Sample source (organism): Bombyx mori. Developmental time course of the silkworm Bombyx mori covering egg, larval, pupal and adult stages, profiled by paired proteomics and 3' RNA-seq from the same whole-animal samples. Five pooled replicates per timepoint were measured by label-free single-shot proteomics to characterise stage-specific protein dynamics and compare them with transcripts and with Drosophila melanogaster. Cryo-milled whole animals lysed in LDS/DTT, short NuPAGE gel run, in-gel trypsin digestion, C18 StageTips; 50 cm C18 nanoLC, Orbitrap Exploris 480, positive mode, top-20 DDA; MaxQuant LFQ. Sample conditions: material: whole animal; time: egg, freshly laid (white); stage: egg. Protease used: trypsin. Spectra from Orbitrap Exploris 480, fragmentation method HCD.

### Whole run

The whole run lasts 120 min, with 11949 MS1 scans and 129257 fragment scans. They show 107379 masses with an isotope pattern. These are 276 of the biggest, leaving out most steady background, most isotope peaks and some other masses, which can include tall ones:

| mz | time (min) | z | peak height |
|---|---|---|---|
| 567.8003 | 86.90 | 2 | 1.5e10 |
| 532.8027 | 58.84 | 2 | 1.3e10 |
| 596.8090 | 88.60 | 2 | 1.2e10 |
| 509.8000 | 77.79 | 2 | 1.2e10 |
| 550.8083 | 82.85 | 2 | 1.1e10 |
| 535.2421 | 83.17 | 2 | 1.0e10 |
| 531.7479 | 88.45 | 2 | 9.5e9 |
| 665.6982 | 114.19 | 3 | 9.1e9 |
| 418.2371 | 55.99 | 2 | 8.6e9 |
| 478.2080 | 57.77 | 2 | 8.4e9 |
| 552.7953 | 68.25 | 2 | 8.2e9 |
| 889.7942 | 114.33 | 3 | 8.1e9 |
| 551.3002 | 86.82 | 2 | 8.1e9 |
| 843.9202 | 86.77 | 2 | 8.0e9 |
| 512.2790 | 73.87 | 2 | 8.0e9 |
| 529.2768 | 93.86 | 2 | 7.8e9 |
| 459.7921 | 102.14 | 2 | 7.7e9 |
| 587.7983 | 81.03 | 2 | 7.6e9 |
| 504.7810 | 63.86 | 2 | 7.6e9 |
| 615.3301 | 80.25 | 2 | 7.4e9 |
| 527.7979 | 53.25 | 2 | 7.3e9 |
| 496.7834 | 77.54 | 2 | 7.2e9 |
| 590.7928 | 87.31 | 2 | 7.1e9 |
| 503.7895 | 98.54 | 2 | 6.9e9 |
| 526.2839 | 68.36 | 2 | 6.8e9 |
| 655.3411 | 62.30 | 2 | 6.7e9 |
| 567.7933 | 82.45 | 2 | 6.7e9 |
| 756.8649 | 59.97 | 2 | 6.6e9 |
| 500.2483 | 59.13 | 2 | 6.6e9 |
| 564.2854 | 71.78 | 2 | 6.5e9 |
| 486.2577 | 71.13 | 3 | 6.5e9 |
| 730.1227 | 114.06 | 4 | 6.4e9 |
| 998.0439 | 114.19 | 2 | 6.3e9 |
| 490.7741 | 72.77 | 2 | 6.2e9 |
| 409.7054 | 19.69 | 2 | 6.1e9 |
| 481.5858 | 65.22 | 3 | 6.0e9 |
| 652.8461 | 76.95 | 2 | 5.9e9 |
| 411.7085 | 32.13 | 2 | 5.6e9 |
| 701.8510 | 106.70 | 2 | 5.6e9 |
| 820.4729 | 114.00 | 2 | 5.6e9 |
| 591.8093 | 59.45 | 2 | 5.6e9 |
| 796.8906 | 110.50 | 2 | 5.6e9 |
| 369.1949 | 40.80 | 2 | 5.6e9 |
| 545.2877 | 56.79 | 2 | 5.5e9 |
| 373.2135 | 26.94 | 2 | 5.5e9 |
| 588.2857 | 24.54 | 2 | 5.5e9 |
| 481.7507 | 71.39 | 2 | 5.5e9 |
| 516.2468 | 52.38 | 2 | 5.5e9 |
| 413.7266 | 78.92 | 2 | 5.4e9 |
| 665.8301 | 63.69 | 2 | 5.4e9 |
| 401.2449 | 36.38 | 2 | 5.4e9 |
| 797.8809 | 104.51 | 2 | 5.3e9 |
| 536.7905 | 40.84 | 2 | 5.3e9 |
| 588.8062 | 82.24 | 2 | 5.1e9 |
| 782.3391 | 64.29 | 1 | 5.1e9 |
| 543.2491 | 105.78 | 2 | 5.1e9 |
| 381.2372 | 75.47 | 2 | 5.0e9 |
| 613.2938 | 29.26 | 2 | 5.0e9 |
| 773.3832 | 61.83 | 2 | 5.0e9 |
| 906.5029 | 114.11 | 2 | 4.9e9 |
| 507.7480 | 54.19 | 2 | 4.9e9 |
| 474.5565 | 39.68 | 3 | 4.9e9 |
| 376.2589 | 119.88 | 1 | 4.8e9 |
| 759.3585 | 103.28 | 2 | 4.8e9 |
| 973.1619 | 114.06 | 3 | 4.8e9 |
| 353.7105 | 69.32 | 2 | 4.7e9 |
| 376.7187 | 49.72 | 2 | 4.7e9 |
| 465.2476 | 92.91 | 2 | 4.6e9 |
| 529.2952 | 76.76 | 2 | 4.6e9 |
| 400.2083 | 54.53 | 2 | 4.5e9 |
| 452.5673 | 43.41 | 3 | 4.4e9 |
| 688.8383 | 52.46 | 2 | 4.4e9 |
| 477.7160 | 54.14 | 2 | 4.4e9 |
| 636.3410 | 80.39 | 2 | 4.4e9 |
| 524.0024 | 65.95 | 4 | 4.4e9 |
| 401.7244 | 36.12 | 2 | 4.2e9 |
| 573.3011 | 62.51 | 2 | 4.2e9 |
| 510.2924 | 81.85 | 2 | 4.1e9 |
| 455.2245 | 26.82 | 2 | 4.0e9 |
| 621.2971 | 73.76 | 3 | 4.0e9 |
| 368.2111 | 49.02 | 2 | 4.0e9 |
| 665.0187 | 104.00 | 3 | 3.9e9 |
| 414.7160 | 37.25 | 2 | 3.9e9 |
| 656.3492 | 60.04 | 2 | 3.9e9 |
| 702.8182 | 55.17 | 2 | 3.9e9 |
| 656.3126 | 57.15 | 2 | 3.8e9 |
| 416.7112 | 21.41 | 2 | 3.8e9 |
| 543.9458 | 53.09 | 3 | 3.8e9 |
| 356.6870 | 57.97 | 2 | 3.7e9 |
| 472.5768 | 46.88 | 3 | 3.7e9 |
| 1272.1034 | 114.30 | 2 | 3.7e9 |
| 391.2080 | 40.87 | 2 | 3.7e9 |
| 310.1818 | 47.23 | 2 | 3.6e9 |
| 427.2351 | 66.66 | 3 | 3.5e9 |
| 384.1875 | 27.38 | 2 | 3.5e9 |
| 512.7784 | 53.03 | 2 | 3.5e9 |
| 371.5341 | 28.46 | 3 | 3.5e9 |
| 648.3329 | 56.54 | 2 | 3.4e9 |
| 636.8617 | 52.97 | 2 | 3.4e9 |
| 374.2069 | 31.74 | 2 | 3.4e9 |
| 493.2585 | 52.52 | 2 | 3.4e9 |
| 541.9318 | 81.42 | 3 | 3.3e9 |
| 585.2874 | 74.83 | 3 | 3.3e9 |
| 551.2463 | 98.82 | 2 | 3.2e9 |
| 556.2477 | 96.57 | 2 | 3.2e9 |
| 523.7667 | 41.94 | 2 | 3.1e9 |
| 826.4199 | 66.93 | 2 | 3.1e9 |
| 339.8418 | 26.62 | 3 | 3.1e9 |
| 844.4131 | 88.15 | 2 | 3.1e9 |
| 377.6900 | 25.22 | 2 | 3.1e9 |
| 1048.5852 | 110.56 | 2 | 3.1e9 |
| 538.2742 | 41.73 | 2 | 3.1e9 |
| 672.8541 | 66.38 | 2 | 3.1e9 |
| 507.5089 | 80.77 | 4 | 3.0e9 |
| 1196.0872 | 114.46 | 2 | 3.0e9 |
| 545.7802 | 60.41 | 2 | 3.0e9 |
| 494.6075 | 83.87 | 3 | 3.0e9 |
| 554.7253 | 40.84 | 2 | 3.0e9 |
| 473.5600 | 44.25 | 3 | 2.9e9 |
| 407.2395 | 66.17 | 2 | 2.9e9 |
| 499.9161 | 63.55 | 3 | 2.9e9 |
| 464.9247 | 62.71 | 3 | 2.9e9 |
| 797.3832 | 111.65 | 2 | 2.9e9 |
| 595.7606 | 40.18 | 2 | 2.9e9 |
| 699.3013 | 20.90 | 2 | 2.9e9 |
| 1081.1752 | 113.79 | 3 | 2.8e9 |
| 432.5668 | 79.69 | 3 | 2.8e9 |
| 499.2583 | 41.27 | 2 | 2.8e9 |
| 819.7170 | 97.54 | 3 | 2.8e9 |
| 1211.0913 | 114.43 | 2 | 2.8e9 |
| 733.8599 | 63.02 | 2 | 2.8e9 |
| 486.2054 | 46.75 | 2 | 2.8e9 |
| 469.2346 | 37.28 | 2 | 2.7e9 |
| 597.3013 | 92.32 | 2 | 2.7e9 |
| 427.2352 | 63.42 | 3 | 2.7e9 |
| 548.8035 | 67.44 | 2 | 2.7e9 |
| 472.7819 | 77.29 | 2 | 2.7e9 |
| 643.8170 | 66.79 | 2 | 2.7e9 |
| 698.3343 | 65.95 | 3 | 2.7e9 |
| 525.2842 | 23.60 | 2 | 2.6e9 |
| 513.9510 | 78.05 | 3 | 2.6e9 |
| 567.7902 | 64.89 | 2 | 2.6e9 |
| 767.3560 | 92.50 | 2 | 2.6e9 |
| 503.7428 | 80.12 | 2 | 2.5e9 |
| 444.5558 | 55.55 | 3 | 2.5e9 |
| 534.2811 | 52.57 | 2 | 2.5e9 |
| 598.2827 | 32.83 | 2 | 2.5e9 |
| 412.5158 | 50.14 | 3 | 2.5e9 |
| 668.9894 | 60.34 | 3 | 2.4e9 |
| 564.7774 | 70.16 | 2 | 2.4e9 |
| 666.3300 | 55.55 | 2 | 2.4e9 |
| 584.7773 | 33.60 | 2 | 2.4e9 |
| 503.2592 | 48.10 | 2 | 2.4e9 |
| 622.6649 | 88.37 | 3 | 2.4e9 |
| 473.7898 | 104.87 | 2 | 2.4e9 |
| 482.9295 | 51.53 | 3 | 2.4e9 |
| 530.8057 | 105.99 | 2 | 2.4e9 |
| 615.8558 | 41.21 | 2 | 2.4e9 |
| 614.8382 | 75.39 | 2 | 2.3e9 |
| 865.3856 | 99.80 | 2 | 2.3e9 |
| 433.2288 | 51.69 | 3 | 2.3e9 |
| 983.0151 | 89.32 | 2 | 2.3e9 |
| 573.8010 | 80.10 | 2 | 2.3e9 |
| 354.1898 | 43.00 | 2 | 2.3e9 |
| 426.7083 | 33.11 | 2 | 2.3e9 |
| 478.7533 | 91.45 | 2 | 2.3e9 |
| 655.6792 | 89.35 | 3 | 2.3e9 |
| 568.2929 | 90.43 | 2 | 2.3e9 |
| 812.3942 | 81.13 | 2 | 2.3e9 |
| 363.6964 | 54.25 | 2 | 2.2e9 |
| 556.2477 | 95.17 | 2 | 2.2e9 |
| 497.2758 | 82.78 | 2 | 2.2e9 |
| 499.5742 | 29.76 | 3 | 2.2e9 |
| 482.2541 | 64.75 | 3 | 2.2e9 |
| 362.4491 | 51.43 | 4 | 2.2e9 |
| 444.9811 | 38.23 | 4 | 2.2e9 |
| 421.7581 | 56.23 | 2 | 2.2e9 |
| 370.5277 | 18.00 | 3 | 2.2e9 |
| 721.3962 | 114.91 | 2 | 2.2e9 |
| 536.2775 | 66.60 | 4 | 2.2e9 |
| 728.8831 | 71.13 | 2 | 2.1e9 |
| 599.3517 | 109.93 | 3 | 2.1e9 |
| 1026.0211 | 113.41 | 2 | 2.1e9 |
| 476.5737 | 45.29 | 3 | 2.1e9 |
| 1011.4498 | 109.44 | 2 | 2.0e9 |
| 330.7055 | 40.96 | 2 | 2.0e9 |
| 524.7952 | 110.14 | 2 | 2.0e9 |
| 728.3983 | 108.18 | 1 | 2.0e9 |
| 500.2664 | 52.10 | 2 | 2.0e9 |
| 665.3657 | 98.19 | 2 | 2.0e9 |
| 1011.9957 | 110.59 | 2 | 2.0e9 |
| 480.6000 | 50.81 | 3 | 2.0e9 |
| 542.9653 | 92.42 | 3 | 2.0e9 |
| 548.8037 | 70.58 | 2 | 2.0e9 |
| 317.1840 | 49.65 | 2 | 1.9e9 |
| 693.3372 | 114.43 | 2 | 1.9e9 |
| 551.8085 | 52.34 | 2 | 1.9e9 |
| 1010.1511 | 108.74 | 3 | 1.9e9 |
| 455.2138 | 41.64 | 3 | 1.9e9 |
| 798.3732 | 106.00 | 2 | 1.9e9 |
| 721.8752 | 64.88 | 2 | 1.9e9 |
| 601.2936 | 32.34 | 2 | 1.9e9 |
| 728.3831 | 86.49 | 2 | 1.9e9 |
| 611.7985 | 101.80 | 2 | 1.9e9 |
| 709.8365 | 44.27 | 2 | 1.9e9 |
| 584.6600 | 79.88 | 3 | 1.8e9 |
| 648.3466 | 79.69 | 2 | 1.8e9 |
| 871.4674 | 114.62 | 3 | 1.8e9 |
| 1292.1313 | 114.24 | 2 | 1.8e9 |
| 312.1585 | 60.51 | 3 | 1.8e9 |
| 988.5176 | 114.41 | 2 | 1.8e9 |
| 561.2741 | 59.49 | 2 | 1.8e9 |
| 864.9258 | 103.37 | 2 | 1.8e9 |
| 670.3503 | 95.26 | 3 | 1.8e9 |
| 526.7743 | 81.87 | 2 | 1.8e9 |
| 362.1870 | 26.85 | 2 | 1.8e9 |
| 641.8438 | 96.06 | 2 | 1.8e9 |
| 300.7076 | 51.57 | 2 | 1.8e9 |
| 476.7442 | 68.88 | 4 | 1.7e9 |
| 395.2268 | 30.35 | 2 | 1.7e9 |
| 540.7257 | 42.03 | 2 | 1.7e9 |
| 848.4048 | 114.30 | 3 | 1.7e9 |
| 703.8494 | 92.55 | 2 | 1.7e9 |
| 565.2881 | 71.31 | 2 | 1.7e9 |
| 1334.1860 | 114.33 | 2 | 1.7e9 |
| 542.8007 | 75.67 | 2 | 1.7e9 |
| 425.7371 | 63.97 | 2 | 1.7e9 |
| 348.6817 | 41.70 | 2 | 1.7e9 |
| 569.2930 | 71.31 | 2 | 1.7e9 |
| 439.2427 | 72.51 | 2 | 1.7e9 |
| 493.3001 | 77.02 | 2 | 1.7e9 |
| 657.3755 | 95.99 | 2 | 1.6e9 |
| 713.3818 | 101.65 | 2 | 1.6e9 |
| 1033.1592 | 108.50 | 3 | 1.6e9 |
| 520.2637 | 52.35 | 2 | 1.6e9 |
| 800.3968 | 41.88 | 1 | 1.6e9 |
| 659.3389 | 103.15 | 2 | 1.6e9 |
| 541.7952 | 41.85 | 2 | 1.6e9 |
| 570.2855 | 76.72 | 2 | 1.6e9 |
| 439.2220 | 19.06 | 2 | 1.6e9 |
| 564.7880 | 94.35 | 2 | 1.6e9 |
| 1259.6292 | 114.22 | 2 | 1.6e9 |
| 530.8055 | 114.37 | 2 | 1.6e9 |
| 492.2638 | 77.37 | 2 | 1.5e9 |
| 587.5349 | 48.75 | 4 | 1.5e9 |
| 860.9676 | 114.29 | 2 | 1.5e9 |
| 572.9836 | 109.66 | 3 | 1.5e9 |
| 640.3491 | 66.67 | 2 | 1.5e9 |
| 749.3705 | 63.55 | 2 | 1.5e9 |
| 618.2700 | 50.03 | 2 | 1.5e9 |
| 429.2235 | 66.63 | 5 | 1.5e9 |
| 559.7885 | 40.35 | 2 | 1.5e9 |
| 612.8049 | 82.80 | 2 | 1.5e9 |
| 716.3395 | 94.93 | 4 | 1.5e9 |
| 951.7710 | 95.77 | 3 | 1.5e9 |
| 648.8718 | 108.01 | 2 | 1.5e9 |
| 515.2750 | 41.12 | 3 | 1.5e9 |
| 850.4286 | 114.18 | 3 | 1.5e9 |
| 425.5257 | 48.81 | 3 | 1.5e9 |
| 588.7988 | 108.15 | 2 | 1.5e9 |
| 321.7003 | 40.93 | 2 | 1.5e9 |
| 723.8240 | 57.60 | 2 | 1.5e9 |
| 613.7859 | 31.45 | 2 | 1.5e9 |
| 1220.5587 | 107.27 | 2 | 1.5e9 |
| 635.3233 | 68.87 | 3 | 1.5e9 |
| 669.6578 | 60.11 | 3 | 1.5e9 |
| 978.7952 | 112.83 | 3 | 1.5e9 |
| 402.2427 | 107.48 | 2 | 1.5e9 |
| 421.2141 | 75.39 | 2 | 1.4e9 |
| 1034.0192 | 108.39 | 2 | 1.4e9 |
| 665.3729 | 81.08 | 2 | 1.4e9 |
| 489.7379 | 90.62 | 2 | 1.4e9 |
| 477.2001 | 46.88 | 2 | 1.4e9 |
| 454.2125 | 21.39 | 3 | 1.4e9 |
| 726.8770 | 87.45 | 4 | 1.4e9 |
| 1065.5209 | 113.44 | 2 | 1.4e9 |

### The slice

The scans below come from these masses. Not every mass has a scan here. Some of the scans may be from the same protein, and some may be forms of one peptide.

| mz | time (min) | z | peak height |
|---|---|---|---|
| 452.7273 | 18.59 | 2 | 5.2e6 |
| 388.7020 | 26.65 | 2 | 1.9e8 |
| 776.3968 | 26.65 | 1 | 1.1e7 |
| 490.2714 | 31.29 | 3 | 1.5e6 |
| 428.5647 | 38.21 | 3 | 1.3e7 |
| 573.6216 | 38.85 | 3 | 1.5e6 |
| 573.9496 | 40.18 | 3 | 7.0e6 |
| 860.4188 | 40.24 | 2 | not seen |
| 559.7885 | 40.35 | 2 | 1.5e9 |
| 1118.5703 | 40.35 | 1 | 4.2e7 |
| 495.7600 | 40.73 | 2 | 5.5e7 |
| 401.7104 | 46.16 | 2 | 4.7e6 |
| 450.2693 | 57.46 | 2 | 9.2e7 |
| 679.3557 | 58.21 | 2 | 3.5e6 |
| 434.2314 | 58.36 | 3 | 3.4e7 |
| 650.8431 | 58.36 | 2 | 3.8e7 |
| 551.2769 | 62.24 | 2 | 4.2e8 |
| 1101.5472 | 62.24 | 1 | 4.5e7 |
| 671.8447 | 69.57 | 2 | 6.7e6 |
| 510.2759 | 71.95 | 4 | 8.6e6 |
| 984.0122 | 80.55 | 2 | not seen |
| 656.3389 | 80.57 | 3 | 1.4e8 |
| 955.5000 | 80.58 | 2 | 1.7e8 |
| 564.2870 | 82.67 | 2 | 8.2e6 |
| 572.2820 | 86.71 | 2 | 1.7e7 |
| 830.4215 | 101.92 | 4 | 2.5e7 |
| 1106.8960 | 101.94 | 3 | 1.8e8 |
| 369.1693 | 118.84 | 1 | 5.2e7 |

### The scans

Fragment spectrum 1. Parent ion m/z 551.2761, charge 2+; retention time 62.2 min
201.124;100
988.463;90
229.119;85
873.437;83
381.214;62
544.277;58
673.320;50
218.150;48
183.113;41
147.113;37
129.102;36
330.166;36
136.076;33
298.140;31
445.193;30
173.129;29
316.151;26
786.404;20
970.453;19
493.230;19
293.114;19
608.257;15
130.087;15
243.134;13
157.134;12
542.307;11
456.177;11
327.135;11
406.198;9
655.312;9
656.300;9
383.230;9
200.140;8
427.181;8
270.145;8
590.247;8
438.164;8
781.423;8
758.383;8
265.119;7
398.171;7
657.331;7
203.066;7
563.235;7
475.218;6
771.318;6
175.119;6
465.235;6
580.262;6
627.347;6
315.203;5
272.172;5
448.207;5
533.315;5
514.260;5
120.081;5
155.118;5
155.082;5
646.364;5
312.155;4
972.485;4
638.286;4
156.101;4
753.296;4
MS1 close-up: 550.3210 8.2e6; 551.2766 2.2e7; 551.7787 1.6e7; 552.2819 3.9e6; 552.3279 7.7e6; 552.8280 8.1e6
Peptide call: IDSLEYYAK - 0.99
From: Apolipophorin protein (I, G1UIS8)
Interpreted peaks: 129.102: y_1-H2O | 130.087: y_1-NH3 | 136.076: immonium Y | 147.113: y_1 | 200.140: y_2-H2O | 201.124: a_2 | 203.066: int(DS) | 218.150: y_2 | 229.119: b_2 | 243.134: int(LE) | 265.119: int(EY-CO) | 293.114: int(EY) | 298.140: b_3-H2O | 312.155: int(SLE-H2O) | 316.151: b_3 | 327.135: int(YY) | 330.166: int(SLE) | 381.214: y_3 | 398.171: int(YYA) | 406.198: int(LEY) | 438.164: int(EYY-H2O) | 445.193: int(DSLE) | 456.177: int(EYY) | 493.230: int(SLEY) | 544.277: y_4 | 655.312: y_5-H2O | 656.300: y_5-NH3 | 673.320: y_5 | 786.404: y_6 | 873.437: y_7 | 970.453: y_8-H2O | 988.463: y_8
Likely also present: KGAQEIPGLTDGNVPR (3+, m/z 551.30): 175.119: y_1 | 272.172: y_2 | 514.260: b_5 | 542.307: y_5 | 627.347: b_6 | 657.331: y_6 | 758.383: y_7 | 781.423: b_8

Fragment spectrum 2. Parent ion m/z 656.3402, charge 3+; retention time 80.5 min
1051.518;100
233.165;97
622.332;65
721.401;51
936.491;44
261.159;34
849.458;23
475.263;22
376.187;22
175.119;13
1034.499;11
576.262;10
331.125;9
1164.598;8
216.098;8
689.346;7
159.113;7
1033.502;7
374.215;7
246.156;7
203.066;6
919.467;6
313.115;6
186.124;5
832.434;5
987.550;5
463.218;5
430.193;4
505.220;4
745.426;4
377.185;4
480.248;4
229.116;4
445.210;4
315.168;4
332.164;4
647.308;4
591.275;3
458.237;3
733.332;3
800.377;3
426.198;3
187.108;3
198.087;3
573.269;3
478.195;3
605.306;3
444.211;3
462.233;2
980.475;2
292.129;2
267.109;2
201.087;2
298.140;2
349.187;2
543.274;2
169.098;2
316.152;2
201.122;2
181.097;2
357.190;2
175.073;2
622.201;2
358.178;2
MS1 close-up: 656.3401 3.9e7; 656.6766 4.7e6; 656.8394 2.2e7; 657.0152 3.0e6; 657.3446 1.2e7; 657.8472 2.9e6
Peptide call: SVYK[Carbamidomethyl]PILEYQLAEDGGK - 0.70
From: Apolipophorin protein (I, G1UIS8), if the peptide is right
Interpreted peaks: 159.113: a_2 | 169.098: b_2-H2O | 186.124: y_2-H2O | 187.108: b_2 | 261.159: y_3 | 332.164: b_3-H2O | 358.178: y_4-H2O | 376.187: y_4 | 505.220: y_5 | 576.262: y_6 | 689.346: y_7 | 745.426: b_6 | 800.377: y_8-NH3 | 980.475: y_9 | 987.550: b_8

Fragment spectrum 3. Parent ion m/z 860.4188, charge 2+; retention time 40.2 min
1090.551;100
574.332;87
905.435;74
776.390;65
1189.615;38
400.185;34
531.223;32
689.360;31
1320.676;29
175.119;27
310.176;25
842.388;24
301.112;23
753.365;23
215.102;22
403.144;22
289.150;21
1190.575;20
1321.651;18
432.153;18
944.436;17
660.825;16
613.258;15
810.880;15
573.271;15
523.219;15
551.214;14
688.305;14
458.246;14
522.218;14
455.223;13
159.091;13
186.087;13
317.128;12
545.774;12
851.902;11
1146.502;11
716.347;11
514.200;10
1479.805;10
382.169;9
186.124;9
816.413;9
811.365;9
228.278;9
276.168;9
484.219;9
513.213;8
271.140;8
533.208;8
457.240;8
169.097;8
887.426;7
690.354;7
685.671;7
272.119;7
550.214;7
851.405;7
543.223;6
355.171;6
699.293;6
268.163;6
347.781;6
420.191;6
Peptide call: VDGQMVK[Carboxymethyl]ESNGQITR - 0.30
From: Apolipophorin protein (I, G1UIS8), if the peptide is right
Interpreted peaks: 175.119: y_1 | 186.087: int(GQ) | 215.102: b_2 | 272.119: b_3 | 276.168: y_2 | 301.112: int(DGQ) | 317.128: int(GQM) | 382.169: b_4-H2O | 400.185: b_4 | 432.153: int(DGQM) | 513.213: b_5-H2O | 514.200: b_5-NH3 | 531.223: b_5 | 545.774: y_9^2 | 574.332: y_5 | 613.258: b_6-NH3 | 660.825: y_11^2 | 716.347: y_12-NH3^2 | 753.365: y_13^2 | 810.880: y_14^2 | 851.405: p-H2O^2 | 851.902: p-NH3^2 | 887.426: y_8-NH3 | 1090.551: y_9 | 1146.502: b_10 | 1189.615: y_10 | 1320.676: y_11

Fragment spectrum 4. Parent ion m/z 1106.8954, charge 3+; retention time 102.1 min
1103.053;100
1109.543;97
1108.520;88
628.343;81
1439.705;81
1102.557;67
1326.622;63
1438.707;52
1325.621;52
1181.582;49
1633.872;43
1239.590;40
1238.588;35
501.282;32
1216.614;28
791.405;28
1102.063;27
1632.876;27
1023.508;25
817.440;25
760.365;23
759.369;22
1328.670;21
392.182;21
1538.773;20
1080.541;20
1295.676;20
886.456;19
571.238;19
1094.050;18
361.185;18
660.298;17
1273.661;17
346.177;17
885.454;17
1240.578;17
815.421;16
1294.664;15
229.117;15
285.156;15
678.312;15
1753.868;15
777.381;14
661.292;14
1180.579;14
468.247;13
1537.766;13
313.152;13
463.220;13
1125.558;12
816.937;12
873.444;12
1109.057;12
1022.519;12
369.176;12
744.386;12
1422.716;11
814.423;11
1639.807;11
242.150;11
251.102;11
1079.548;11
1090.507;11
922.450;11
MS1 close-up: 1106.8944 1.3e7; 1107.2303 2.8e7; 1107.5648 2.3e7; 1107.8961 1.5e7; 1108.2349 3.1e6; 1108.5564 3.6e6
Peptide call: YSLEGVQINLPNTEEPLQITGHAANQPQTR - 0.80; YSLEGQVINLPNTEEPLQITGHAANQPQTR - 0.05
The peaks leave doubt about the order of one residue pair.
From: Apolipophorin protein (I, G1UIS8), if the peptide is right
Interpreted peaks for the leading candidate: 251.102: b_2 | 346.177: b_3-H2O | 501.282: y_4 | 759.369: b_7-H2O | 760.365: b_7-NH3 | 777.381: b_7 | 814.423: y_7 | 873.444: b_8-NH3 | 885.454: y_8 | 1022.519: y_9 | 1079.548: y_10 | 1180.579: y_11 | 1328.670: b_12

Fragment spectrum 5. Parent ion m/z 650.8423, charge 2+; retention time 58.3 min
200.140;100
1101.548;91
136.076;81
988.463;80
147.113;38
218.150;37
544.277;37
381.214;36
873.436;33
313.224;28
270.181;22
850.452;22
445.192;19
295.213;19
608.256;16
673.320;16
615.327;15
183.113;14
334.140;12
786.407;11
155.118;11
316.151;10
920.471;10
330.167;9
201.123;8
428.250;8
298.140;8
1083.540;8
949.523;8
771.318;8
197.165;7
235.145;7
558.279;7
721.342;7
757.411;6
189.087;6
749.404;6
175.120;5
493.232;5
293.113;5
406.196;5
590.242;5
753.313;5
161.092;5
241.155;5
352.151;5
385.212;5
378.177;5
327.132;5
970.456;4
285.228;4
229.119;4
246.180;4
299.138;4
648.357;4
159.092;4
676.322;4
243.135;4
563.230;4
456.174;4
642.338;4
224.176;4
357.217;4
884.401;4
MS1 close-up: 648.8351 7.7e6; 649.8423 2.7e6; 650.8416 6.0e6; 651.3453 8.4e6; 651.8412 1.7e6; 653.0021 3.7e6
Relative to scan 1, the neutral mass is about 199.13 Da heavier. The peaks in common include scan 1's y_1, y_2, y_3, y_4, y_5, y_6, y_7 and y_8. Moved by the same mass: that scan's b_2 to 428.250 (b_4 here).
Peptide call: AKIDSLEYYAK - 0.99
From: Apolipophorin protein (I, G1UIS8)
Interpreted peaks: 136.076: immonium Y | 147.113: y_1 | 183.113: b_2-NH3 | 200.140: b_2 | 201.123: y_2-NH3 | 218.150: y_2 | 229.119: int(ID) | 243.135: int(LE) | 285.228: a_3 | 293.113: int(EY) | 295.213: b_3-H2O | 298.140: int(IDS-H2O) | 299.138: int(YY-CO) | 313.224: b_3 | 316.151: int(IDS) | 327.132: int(YY) | 330.167: int(SLE) | 357.217: int(KID) | 381.214: y_3 | 406.196: int(LEY) | 428.250: b_4 | 445.192: int(DSLE) | 456.174: int(EYY) | 493.232: int(SLEY) | 544.277: y_4 | 615.327: y_10^2 | 673.320: y_5 | 757.411: b_7 | 786.407: y_6 | 873.436: y_7 | 920.471: b_8 | 970.456: y_8-H2O | 988.463: y_8 | 1083.540: b_9 | 1101.548: y_9

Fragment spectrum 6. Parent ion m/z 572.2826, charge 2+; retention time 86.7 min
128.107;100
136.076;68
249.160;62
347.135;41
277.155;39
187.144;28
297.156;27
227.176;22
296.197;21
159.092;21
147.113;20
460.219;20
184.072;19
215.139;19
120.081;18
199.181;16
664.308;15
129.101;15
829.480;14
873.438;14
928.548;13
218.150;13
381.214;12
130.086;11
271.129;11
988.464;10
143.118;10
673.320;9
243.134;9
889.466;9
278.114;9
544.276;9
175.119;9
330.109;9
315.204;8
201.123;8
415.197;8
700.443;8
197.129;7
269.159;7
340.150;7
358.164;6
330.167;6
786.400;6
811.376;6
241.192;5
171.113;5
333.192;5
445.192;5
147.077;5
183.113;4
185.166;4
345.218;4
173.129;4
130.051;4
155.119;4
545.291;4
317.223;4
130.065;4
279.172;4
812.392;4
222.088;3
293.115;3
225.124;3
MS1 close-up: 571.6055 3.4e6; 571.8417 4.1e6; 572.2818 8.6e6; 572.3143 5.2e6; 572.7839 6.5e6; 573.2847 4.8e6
Against scan 1, the neutral mass is about 42.01 Da heavier. The peaks in common include scan 1's y_1, y_2, y_3, y_4, y_5, y_6, y_7 and y_8. Shifted by that mass: scan 1's b_2 to 271.129, b_3 to 358.164.
Peptide call: [Acetyl]-IDSLEYYAK - 0.90
From: Apolipophorin protein (I, G1UIS8)
Interpreted peaks: 128.107: a_1 | 129.101: y_1-H2O | 130.086: y_1-NH3 | 136.076: immonium Y | 147.113: y_1 | 201.123: y_2-NH3 | 218.150: y_2 | 243.134: a_2 | 271.129: b_2 | 330.167: a_3 | 340.150: b_3-H2O | 358.164: b_3 | 381.214: y_3 | 445.192: int(DSLE) | 544.276: y_4 | 673.320: y_5 | 786.400: y_6 | 873.438: y_7 | 988.464: y_8

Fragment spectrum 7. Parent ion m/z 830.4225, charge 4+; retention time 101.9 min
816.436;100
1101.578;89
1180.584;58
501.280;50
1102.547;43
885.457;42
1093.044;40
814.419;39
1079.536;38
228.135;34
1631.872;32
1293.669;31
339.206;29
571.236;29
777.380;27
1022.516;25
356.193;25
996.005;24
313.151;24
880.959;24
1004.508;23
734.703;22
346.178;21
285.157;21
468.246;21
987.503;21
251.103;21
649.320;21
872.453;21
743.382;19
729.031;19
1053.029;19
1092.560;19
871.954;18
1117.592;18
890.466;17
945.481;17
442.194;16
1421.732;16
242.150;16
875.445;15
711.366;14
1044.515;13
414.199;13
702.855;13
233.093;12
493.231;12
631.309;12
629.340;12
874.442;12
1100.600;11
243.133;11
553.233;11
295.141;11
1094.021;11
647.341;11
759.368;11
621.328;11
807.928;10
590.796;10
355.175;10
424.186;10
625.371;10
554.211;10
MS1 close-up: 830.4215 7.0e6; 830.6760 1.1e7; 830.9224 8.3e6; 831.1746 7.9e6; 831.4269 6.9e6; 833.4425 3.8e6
Peptide call: YSLEGVQINLPNTEEPLQITGHAANQPQTR - 0.99
From: Apolipophorin protein (I, G1UIS8)
Interpreted peaks: 228.135: int(VQ) | 233.093: b_2-H2O | 242.150: int(QI) | 243.133: int(LE) | 251.103: b_2 | 285.157: int(GVQ) | 295.141: int(PNT-H2O) | 313.151: int(PNT) | 339.206: int(PLQ) | 346.178: b_3-H2O | 356.193: int(QIN) | 414.199: int(EGVQ) | 442.194: int(PNTE) | 468.246: int(EPLQ) | 493.231: b_4 | 501.280: y_4 | 571.236: int(PNTEE) | 590.796: y_11^2 | 621.328: a_6 | 629.340: y_5 | 631.309: b_6-H2O | 647.341: y_12^2 | 649.320: b_6 | 702.855: y_13-NH3^2 | 711.366: y_13^2 | 734.703: y_20^3 | 743.382: y_6 | 759.368: b_7-H2O | 777.380: b_7 | 807.928: y_15-NH3^2 | 814.419: y_7 | 816.436: y_15^2 | 871.954: y_16-H2O^2 | 872.453: b_8-H2O | 880.959: y_16^2 | 885.457: y_8 | 890.466: b_8 | 945.481: y_17^2 | 996.005: y_18^2 | 1004.508: b_9 | 1022.516: y_9 | 1044.515: y_19-NH3^2 | 1053.029: y_19^2 | 1079.536: y_10 | 1093.044: y_20-NH3^2 | 1117.592: b_10 | 1180.584: y_11 | 1293.669: y_12 | 1421.732: y_13 | 1631.872: y_15

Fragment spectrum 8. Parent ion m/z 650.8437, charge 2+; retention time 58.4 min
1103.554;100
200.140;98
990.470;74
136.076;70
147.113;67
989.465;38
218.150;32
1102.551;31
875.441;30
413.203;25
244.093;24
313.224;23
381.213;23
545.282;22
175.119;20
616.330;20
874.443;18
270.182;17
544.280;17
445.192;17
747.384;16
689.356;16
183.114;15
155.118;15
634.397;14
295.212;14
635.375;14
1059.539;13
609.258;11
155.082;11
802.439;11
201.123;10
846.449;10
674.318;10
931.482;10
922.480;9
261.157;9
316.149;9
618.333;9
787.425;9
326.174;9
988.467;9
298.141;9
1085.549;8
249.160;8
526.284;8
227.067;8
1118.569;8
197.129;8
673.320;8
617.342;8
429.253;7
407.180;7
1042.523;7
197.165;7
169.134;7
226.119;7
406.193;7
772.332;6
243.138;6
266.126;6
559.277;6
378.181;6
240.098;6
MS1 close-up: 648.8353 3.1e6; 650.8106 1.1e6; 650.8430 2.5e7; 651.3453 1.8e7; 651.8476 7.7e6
Same precursor as scan 5 and at about the same time. Shared peaks include that scan's b_2, b_3, y_1, y_2, y_3, y_4, y_5 and y_8.
Peptide call: AKIDSLEYYAK - 0.99
From: Apolipophorin protein (I, G1UIS8)
Interpreted peaks: 136.076: immonium Y | 147.113: y_1 | 183.114: b_2-NH3 | 200.140: b_2 | 201.123: y_2-NH3 | 218.150: y_2 | 295.212: b_3-H2O | 298.141: int(IDS-H2O) | 313.224: b_3 | 316.149: int(IDS) | 381.213: y_3 | 445.192: int(DSLE) | 544.280: y_4 | 673.320: y_5 | 988.467: y_8

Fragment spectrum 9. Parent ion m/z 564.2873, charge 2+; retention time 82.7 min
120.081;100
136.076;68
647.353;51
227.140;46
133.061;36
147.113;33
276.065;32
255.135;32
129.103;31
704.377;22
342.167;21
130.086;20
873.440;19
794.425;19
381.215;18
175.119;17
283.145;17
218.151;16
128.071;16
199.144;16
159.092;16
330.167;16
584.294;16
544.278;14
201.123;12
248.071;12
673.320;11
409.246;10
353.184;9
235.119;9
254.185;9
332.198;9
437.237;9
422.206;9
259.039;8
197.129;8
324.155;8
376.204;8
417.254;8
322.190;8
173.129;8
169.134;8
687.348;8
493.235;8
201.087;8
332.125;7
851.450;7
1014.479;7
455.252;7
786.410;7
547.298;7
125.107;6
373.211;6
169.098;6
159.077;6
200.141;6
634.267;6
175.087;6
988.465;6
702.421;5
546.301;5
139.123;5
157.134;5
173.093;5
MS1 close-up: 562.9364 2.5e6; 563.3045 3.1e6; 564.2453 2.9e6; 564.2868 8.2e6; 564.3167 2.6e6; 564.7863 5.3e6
Compared with scan 1, this peptide measures about 26.02 Da heavier. The peaks in common include scan 1's y_1, y_2, y_3, y_4, y_5, y_6, y_7 and y_8. Shifted by that mass: scan 1's b_2 to 255.135, b_3 to 342.167.
Peptide call: [Delta:H(2)C(2)]-IDSLEYYAK - 0.90
From: Apolipophorin protein (I, G1UIS8)
Interpreted peaks: 129.103: y_1-H2O | 130.086: y_1-NH3 | 136.076: immonium Y | 147.113: y_1 | 200.141: y_2-H2O | 201.123: y_2-NH3 | 218.151: y_2 | 227.140: a_2 | 255.135: b_2 | 324.155: b_3-H2O | 330.167: int(SLE) | 342.167: b_3 | 381.215: y_3 | 437.237: b_4-H2O | 455.252: b_4 | 544.278: y_4 | 584.294: b_5 | 673.320: y_5 | 786.410: y_6 | 873.440: y_7 | 988.465: y_8

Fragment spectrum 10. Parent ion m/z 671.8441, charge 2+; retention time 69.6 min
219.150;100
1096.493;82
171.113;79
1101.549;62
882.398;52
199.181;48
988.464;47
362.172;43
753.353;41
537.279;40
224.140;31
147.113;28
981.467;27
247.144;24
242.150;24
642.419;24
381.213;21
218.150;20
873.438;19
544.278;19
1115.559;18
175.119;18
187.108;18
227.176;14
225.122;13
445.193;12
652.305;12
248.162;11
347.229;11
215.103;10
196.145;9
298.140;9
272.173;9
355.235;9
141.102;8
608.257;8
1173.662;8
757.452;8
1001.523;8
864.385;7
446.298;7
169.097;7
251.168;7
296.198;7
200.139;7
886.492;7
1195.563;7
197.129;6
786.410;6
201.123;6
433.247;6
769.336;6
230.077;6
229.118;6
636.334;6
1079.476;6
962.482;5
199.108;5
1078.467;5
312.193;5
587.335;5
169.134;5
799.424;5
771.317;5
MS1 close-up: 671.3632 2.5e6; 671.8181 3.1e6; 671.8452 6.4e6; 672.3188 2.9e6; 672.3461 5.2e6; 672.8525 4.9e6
Against scan 8, the neutral mass is about 42.00 Da heavier. Recurring here: scan 8's y_1, y_2, y_3, y_4 and y_8.
Peptide call: [Acetyl]-AKIDSLEYYAK - 0.55; AK[Acetyl]IDSLEYYAK - 0.30
These differ only in where the modification sits.
From: Apolipophorin protein (I, G1UIS8)
Interpreted peaks for the leading candidate: 147.113: y_1 | 200.139: y_2-H2O | 201.123: y_2-NH3 | 218.150: y_2 | 224.140: b_2-H2O | 225.122: b_2-NH3 | 242.150: b_2 | 355.235: b_3 | 381.213: y_3 | 445.193: int(DSLE) | 544.278: y_4 | 786.410: y_6 | 799.424: b_7 | 873.438: y_7 | 962.482: b_8 | 988.464: y_8 | 1101.549: y_9

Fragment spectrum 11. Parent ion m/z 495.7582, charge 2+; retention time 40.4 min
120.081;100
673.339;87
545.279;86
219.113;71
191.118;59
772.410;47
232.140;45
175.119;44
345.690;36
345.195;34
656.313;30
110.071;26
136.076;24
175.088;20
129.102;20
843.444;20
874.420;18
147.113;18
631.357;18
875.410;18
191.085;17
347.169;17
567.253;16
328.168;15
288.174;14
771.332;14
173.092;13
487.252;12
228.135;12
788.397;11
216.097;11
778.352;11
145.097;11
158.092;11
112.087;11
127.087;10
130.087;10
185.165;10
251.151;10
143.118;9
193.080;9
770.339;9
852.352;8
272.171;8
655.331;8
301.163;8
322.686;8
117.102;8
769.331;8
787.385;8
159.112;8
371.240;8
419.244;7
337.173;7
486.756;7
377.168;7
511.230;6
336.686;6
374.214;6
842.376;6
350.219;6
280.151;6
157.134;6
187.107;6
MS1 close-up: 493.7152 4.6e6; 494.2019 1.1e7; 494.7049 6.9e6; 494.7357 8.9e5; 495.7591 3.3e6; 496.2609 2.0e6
Peptide call: FAVQGNAQR - 0.99
From: Apolipophorin protein (I, G1UIS8)
Interpreted peaks: 112.087: immonium R-NH3 | 120.081: immonium F | 158.092: y_1-NH3 | 175.119: y_1 | 191.118: a_2 | 219.113: b_2 | 228.135: int(VQ) | 337.173: y_6^2 | 374.214: y_3 | 486.756: p-H2O^2 | 487.252: p-NH3^2 | 545.279: y_5 | 656.313: y_6-NH3 | 673.339: y_6 | 772.410: y_7 | 843.444: y_8

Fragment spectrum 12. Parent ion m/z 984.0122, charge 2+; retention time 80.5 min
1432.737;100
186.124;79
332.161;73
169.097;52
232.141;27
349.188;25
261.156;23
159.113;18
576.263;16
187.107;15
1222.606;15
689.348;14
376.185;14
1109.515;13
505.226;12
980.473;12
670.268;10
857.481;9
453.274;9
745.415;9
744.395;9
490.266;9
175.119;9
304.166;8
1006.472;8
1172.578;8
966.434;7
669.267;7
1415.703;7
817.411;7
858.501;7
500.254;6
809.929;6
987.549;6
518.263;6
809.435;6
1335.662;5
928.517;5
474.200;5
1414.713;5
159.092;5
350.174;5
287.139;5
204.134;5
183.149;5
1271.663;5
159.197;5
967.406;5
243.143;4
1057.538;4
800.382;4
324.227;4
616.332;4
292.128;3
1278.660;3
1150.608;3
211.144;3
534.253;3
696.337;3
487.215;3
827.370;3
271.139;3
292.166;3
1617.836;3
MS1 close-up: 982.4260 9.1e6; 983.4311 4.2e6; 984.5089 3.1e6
Peptide call: SVYK[Carbamidomethyl]PILEYQLAEDGGK - 0.90
From: Apolipophorin protein (I, G1UIS8)
Interpreted peaks: 159.113: a_2 | 169.097: b_2-H2O | 183.149: int(PI-CO) | 186.124: y_2-H2O | 187.107: b_2 | 204.134: y_2 | 211.144: int(PI) | 261.156: y_3 | 292.128: int(YQ) | 324.227: int(PIL) | 332.161: b_3-H2O | 349.188: int(YK[Carbamidomethyl]) | 350.174: b_3 | 376.185: y_4 | 453.274: int(PILE) | 487.215: y_5-H2O | 505.226: y_5 | 518.263: b_4-NH3 | 534.253: int(LEYQ) | 576.263: y_6 | 616.332: int(PILEY) | 689.348: y_7 | 744.395: int(PILEYQ) | 745.415: b_6 | 800.382: y_8-NH3 | 809.435: y_14^2 | 817.411: y_8 | 858.501: b_7 | 980.473: y_9 | 987.549: b_8 | 1109.515: y_10 | 1150.608: b_9 | 1222.606: y_11 | 1278.660: b_10 | 1335.662: y_12 | 1414.713: y_13-H2O | 1415.703: y_13-NH3 | 1432.737: y_13 | 1617.836: y_14

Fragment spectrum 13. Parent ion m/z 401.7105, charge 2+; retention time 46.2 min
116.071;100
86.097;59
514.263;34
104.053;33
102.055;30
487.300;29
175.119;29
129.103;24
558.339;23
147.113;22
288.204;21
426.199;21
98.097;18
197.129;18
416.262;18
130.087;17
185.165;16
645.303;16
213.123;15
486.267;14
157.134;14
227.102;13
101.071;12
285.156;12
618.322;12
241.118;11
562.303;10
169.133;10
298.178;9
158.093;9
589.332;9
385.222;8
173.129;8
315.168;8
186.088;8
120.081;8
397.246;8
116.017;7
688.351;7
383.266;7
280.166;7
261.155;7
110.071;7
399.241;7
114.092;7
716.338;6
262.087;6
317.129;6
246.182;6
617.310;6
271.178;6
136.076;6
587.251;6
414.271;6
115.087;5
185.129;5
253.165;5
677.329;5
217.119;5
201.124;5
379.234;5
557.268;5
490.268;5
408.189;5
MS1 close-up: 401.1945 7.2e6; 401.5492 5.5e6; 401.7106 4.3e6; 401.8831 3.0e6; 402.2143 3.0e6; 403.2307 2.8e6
Peptide call: [Delta:H(2)C(2)]-VDGQMVK - 0.75
From: Apolipophorin protein (I, G1UIS8), if the peptide is right
Interpreted peaks: 98.097: a_1 | 101.071: immonium Q | 104.053: immonium M | 129.103: y_1-H2O | 130.087: y_1-NH3 | 147.113: y_1 | 213.123: a_2 | 241.118: b_2 | 246.182: y_2 | 408.189: b_4-H2O | 426.199: b_4 | 562.303: y_5 | 677.329: y_6

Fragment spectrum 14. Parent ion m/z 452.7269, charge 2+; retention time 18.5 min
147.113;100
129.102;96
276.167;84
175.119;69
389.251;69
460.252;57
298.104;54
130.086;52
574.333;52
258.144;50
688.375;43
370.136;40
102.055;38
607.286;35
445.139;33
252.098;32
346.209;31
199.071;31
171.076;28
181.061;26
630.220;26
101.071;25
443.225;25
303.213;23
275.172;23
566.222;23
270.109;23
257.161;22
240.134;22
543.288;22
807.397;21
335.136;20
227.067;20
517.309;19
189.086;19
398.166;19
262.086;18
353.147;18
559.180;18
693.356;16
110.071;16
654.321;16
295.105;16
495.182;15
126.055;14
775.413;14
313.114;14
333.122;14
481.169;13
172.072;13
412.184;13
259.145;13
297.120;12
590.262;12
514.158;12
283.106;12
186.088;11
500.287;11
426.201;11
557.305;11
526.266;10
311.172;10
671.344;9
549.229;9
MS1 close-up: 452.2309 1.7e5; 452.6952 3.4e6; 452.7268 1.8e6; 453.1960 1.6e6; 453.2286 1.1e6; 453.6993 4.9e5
Peptide call: ESNGQITR - 0.99
From: Apolipophorin protein (I, G1UIS8)
Interpreted peaks: 101.071: immonium Q | 102.055: a_1 | 175.119: y_1 | 189.086: a_2 | 199.071: b_2-H2O | 276.167: y_2 | 313.114: b_3-H2O | 370.136: b_4-H2O | 389.251: y_3 | 500.287: y_4-NH3 | 517.309: y_4 | 557.305: y_5-NH3 | 574.333: y_5 | 671.344: y_6-NH3 | 688.375: y_6 | 775.413: y_7

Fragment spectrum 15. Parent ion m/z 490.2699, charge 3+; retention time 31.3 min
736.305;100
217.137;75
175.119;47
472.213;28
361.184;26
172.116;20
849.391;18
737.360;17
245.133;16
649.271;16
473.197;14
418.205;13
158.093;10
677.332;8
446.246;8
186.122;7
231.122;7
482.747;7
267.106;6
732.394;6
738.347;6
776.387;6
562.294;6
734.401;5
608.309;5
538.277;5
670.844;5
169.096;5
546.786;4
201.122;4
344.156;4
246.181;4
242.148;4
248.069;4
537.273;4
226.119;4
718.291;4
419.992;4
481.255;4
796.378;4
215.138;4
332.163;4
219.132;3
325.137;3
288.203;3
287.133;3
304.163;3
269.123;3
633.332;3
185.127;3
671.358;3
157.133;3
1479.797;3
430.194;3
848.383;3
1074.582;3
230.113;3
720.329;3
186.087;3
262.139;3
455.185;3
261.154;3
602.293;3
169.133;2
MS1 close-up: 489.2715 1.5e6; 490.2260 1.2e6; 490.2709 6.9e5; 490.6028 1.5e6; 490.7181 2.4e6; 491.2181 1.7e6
Peptide call: KHEIK[Carbamidomethyl]VDGQMVK - 0.40
From: Apolipophorin protein (I, G1UIS8), if the peptide is right
Interpreted peaks: 246.181: y_2 | 481.255: y_8^2 | 538.277: b_9-NH3^2 | 546.786: b_9^2 | 562.294: y_5 | 670.844: y_11^2 | 776.387: y_7 | 1074.582: y_9

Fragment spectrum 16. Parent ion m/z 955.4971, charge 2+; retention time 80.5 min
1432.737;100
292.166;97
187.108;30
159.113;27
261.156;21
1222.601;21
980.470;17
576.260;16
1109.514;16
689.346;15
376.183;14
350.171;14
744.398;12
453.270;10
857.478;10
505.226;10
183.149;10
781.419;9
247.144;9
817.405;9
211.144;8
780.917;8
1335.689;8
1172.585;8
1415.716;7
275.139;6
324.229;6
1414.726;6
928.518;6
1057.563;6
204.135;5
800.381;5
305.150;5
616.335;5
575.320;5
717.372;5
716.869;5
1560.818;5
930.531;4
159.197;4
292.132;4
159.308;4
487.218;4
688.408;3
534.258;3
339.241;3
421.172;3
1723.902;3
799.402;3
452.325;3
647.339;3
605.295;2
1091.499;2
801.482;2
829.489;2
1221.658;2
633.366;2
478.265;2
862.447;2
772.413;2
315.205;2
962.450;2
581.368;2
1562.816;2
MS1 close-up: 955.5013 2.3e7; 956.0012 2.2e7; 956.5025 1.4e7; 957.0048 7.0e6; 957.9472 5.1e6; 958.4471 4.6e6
Relative to scan 12, the neutral mass is about 57.03 Da lighter. Recurring here: that scan's y_6, y_7, y_8, y_9, y_10, y_11, y_12 and y_13. Moved by the same mass, divided by the ion's charge: scan 12's b_7 to 801.482, b_8 to 930.531, y_14 to 1560.818, y_14^2 to 780.917.
Peptide call: SVYKPILEYQLAEDGGK - 0.99
From: Apolipophorin protein (I, G1UIS8)
Interpreted peaks: 159.113: a_2 | 183.149: int(PI-CO) | 187.108: b_2 | 204.135: y_2 | 211.144: int(PI) | 261.156: y_3 | 292.166: int(YK) | 324.229: int(PIL) | 339.241: int(KPI) | 350.171: b_3 | 376.183: y_4 | 421.172: int(EYQ) | 452.325: int(KPIL) | 453.270: int(PILE) | 478.265: b_4 | 487.218: y_5-H2O | 505.226: y_5 | 534.258: int(LEYQ) | 575.320: b_5 | 576.260: y_6 | 616.335: int(PILEY) | 688.408: b_6 | 689.346: y_7 | 716.869: y_13^2 | 717.372: y_13^2 M+1 | 744.398: int(PILEYQ) | 772.413: y_14-NH3^2 | 780.917: y_14^2 | 781.419: y_14^2 M+1 | 799.402: y_8-H2O | 800.381: y_8-NH3 | 801.482: b_7 | 817.405: y_8 | 862.447: y_15^2 | 930.531: b_8 | 962.450: y_9-H2O | 980.470: y_9 | 1091.499: y_10-H2O | 1109.514: y_10 | 1221.658: b_10 | 1222.601: y_11 | 1335.689: y_12 | 1414.726: y_13-H2O | 1415.716: y_13-NH3 | 1432.737: y_13 | 1560.818: y_14 | 1723.902: y_15

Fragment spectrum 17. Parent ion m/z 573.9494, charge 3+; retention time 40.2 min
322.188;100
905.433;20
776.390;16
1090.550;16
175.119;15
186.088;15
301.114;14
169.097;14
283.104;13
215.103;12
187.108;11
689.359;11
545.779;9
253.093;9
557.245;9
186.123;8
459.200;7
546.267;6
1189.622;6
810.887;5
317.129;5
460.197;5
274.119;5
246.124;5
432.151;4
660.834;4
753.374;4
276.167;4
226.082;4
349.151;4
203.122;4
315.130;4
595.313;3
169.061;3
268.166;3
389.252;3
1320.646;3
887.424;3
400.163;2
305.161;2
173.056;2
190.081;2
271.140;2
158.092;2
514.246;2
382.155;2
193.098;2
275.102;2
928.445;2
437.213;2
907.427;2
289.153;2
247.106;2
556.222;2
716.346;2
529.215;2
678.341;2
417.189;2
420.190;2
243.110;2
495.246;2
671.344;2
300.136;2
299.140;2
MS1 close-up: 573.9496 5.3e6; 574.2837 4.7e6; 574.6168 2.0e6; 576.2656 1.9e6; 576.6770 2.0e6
Against scan 14, this peptide measures about 815.39 Da heavier. The peaks in common include scan 14's y_1, y_2 and y_3.
Peptide call: VDGQMVK[Carboxymethyl]ESNGQITR - 0.70
From: Apolipophorin protein (I, G1UIS8), if the peptide is right
Interpreted peaks: 158.092: y_1-NH3 | 175.119: y_1 | 186.123: y_3-H2O^2 | 187.108: a_2 | 215.103: b_2 | 276.167: y_2 | 301.114: int(DGQ) | 317.129: int(GQM) | 389.252: y_3 | 545.779: y_9^2 | 595.313: y_10^2 | 660.834: y_11^2 | 671.344: y_6-NH3 | 716.346: y_12-NH3^2 | 753.374: y_13^2 | 810.887: y_14^2 | 887.424: y_8-NH3 | 1090.550: y_9 | 1189.622: y_10

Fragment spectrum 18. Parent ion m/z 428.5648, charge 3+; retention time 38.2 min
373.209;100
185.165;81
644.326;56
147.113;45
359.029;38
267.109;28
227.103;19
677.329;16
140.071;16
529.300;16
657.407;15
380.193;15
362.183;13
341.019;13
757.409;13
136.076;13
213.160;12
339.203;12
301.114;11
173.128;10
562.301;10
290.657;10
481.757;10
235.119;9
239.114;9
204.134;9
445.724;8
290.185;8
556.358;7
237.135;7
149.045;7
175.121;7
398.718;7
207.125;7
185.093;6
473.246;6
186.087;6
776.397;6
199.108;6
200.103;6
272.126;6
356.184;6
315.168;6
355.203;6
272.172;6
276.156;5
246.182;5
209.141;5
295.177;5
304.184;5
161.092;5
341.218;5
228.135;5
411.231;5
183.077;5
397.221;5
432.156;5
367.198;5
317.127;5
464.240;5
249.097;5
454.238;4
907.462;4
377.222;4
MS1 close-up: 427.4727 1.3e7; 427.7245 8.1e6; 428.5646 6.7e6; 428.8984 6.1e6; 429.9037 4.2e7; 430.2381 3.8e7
Peptide call: HEIKVDGQMVK - 0.99
From: Apolipophorin protein (I, G1UIS8)
Interpreted peaks: 147.113: y_1 | 239.114: a_2 | 246.182: y_2 | 249.097: b_2-H2O | 267.109: b_2 | 272.126: int(VDG) | 295.177: b_5-H2O^2 | 301.114: int(DGQ) | 304.184: b_5^2 | 317.127: int(GQM) | 362.183: b_3-H2O | 377.222: y_3 | 380.193: b_3 | 432.156: int(DGQM) | 445.724: b_8-NH3^2 | 454.238: b_8^2 | 562.301: y_5 | 677.329: y_6 | 776.397: y_7 | 907.462: b_8

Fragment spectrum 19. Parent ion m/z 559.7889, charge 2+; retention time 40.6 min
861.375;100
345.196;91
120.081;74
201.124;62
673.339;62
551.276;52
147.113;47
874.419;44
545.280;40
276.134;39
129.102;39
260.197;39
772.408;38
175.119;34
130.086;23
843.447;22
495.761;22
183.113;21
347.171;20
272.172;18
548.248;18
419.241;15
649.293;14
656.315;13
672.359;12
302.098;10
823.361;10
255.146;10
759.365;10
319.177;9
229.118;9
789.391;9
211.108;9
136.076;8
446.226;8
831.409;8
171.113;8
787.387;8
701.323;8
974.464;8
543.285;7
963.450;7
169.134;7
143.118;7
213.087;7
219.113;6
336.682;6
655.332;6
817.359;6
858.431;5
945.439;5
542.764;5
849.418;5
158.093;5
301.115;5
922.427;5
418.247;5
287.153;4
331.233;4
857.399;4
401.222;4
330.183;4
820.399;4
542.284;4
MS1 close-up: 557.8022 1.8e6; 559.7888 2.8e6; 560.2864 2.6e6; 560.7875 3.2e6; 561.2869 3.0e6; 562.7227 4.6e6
Against scan 11, this peptide measures about 128.06 Da heavier. Recurring here: scan 11's y_1, y_5, y_6, y_7 and y_8. Moved by the same mass: scan 11's b_2 to 347.171 (b_4 here).
Peptide call: AGFAVQGNAQR - 0.99
From: Apolipophorin protein (I, G1UIS8)
Interpreted peaks: 120.081: immonium F | 158.093: y_1-NH3 | 175.119: y_1 | 276.134: b_3 | 319.177: a_4 | 347.171: b_4 | 495.761: y_9^2 | 545.280: y_5 | 551.276: p-NH3^2 | 656.315: y_6-NH3 | 673.339: y_6 | 772.408: y_7 | 843.447: y_8

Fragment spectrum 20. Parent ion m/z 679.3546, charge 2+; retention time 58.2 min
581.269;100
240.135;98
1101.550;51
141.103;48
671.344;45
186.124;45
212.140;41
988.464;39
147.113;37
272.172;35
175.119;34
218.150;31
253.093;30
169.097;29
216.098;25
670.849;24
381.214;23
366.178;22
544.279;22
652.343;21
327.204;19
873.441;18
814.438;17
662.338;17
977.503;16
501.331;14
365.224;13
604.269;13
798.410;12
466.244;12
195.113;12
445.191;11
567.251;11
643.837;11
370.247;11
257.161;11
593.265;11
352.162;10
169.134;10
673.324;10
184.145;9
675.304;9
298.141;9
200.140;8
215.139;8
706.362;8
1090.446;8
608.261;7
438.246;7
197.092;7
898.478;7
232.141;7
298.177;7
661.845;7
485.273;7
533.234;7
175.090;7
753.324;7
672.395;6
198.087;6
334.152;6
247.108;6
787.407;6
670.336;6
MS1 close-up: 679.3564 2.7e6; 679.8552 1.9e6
Compared with scan 8, this peptide measures about 57.02 Da heavier. Recurring here: that scan's y_1, y_2, y_3, y_4, y_5 and y_8. Shifted by that mass: scan 8's b_2 to 257.161, b_3 to 370.247.
Peptide call: AK[Carbamidomethyl]IDSLEYYAK - 0.75
From: Apolipophorin protein (I, G1UIS8), if the peptide is right
Interpreted peaks: 147.113: y_1 | 200.140: y_2-H2O | 218.150: y_2 | 240.135: b_2-NH3 | 257.161: b_2 | 370.247: b_3 | 381.214: y_3 | 485.273: b_4 | 544.279: y_4 | 643.837: y_10^2 | 670.849: p-NH3^2 | 673.324: y_5 | 814.438: b_7 | 873.441: y_7 | 977.503: b_8 | 988.464: y_8 | 1101.550: y_9

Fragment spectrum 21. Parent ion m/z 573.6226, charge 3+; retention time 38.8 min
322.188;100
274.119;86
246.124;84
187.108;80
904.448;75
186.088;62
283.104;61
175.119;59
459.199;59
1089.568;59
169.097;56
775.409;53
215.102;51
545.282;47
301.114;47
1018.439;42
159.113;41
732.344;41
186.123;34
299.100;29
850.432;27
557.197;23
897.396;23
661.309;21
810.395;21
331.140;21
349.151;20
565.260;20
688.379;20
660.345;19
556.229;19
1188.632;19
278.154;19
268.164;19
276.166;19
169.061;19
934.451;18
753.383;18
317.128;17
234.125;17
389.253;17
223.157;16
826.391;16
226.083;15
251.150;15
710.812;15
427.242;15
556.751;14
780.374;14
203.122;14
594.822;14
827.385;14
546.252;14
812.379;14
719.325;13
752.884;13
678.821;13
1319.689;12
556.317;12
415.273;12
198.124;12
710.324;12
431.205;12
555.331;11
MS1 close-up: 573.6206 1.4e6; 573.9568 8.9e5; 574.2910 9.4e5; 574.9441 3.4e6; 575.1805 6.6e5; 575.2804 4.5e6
Against scan 14, this peptide measures about 814.41 Da heavier. Recurring here: that scan's y_1, y_2, y_3, y_6 and y_7.
Peptide call: VDGQMVK[Carbamidomethyl]ESNGQITR - 0.75
From: Apolipophorin protein (I, G1UIS8), if the peptide is right
Interpreted peaks: 175.119: y_1 | 186.123: y_3-H2O^2 | 187.108: a_2 | 215.102: b_2 | 276.166: y_2 | 301.114: int(DGQ) | 317.128: int(GQM) | 389.253: y_3 | 545.282: y_9^2 | 556.317: y_5-H2O | 594.822: y_10^2 | 660.345: y_11^2 | 688.379: y_6 | 752.884: y_13^2 | 753.383: y_13^2 M+1 | 775.409: y_7 | 810.395: y_14^2 | 904.448: y_8 | 1089.568: y_9 | 1188.632: y_10 | 1319.689: y_11

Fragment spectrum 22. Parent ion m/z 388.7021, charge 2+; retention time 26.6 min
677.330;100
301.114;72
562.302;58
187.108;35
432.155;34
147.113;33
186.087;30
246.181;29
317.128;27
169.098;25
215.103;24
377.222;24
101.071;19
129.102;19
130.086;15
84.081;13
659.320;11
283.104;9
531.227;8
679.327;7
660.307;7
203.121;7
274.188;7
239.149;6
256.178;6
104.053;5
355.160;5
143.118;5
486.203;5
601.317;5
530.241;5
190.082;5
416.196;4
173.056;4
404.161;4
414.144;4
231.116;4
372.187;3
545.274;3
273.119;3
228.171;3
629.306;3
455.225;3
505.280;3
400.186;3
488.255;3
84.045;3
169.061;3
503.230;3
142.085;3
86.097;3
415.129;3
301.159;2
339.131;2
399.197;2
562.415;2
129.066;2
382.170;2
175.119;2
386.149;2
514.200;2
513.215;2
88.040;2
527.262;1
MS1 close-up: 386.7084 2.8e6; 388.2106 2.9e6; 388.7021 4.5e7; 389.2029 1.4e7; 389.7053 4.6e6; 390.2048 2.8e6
Relative to scan 18, this peptide measures about 507.28 Da lighter. Shared peaks include scan 18's y_1, y_2, y_3, y_5 and y_6. Moved by the same mass: scan 18's b_8 to 400.186 (b_4 here).
Peptide call: VDGQMVK - 0.99
From: Apolipophorin protein (I, G1UIS8)
Interpreted peaks: 84.045: immonium Q-NH3 | 84.081: immonium K-NH3 | 88.040: immonium D | 101.071: immonium Q | 104.053: immonium M | 129.102: y_1-H2O | 130.086: y_1-NH3 | 147.113: y_1 | 173.056: int(DG) | 186.087: int(GQ) | 187.108: a_2 | 203.121: int(MV-CO) | 215.103: b_2 | 228.171: y_2-H2O | 231.116: int(MV) | 246.181: y_2 | 301.114: int(DGQ) | 317.128: int(GQM) | 372.187: a_4 | 377.222: y_3 | 382.170: b_4-H2O | 400.186: b_4 | 416.196: int(GQMV) | 432.155: int(DGQM) | 488.255: y_4-NH3 | 503.230: a_5 | 505.280: y_4 | 513.215: b_5-H2O | 514.200: b_5-NH3 | 531.227: b_5 | 545.274: y_5-NH3 | 562.302: y_5 | 659.320: y_6-H2O | 660.307: y_6-NH3 | 677.330: y_6

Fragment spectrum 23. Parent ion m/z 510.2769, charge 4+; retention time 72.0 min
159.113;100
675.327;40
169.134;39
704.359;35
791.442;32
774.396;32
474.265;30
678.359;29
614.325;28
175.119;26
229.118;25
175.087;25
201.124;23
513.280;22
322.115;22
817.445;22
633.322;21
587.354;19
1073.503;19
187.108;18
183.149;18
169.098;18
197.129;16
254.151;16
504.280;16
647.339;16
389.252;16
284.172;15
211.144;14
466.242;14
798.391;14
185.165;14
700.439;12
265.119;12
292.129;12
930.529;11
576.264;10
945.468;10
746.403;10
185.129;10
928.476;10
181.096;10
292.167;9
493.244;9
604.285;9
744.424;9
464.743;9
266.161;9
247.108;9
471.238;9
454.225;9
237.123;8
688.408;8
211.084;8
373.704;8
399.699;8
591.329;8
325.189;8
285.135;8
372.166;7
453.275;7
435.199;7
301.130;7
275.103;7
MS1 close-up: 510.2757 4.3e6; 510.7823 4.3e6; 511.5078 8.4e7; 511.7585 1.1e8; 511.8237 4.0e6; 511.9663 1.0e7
Against scan 16, this peptide measures about 128.10 Da heavier. Shared peaks include scan 16's b_2, b_6 and b_8. Shifted by that mass: that scan's y_3 to 389.252 (y_4 here), y_4 to 504.280 (y_5 here), y_5 to 633.322 (y_6 here), y_6 to 704.359 (y_7 here), y_7 to 817.445 (y_8 here).
Peptide call: SVYKPILEYQLAEDGGKK - 0.90
From: Apolipophorin protein (I, G1UIS8)
Interpreted peaks: 159.113: a_2 | 169.098: b_2-H2O | 187.108: b_2 | 389.252: y_4 | 453.275: int(PILE) | 464.743: y_9-NH3^2 | 504.280: y_5 | 633.322: y_6 | 688.408: b_6 | 704.359: y_7 | 817.445: y_8 | 928.476: y_9-NH3 | 930.529: b_8

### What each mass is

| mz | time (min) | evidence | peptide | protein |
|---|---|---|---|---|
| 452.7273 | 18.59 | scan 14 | ESNGQITR | I |
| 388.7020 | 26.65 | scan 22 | VDGQMVK | I |
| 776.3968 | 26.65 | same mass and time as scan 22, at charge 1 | VDGQMVK | I |
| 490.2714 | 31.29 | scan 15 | KHEIK[Carbamidomethyl]VDGQMVK (only a guess) | I, if the peptide is right |
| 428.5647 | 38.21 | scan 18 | HEIKVDGQMVK | I |
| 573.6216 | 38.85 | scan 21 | VDGQMVK[Carbamidomethyl]ESNGQITR (uncertain) | I, if the peptide is right |
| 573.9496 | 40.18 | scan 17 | VDGQMVK[Carboxymethyl]ESNGQITR (uncertain) | I, if the peptide is right |
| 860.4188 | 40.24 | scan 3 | VDGQMVK[Carboxymethyl]ESNGQITR (only a guess) | I, if the peptide is right |
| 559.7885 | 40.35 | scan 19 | AGFAVQGNAQR | I |
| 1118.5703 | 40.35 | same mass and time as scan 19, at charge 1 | AGFAVQGNAQR | I |
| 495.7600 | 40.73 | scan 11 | FAVQGNAQR | I |
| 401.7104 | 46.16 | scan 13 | [Delta:H(2)C(2)]-VDGQMVK (uncertain) | I, if the peptide is right |
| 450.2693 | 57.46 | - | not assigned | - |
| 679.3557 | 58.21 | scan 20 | AK[Carbamidomethyl]IDSLEYYAK (uncertain) | I, if the peptide is right |
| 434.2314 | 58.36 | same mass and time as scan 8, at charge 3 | AKIDSLEYYAK | I |
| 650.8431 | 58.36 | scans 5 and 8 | AKIDSLEYYAK | I |
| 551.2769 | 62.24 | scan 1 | IDSLEYYAK | I |
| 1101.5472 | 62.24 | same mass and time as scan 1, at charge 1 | IDSLEYYAK | I |
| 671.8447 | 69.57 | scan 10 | [Acetyl]-AKIDSLEYYAK (site uncertain) | I |
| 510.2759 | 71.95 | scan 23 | SVYKPILEYQLAEDGGKK | I |
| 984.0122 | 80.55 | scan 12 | SVYK[Carbamidomethyl]PILEYQLAEDGGK | I |
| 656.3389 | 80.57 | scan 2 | SVYK[Carbamidomethyl]PILEYQLAEDGGK (uncertain) | I, if the peptide is right |
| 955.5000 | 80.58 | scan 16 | SVYKPILEYQLAEDGGK | I |
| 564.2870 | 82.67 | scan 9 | [Delta:H(2)C(2)]-IDSLEYYAK | I |
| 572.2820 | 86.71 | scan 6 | [Acetyl]-IDSLEYYAK | I |
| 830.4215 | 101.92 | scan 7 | YSLEGVQINLPNTEEPLQITGHAANQPQTR | I |
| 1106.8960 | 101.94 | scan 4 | YSLEGVQINLPNTEEPLQITGHAANQPQTR (uncertain) | I, if the peptide is right |
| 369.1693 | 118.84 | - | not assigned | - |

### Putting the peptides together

- Scans 1, 5, 6, 7, 8, 9, 10, 11, 12, 14, 16, 18, 19, 22 and 23: 10 peptides of Apolipophorin protein (I, G1UIS8). These scans cover residues 1075-1163 of its 3317 residues. Scans 2, 3, 4, 13, 15, 17, 20 and 21 may belong here too.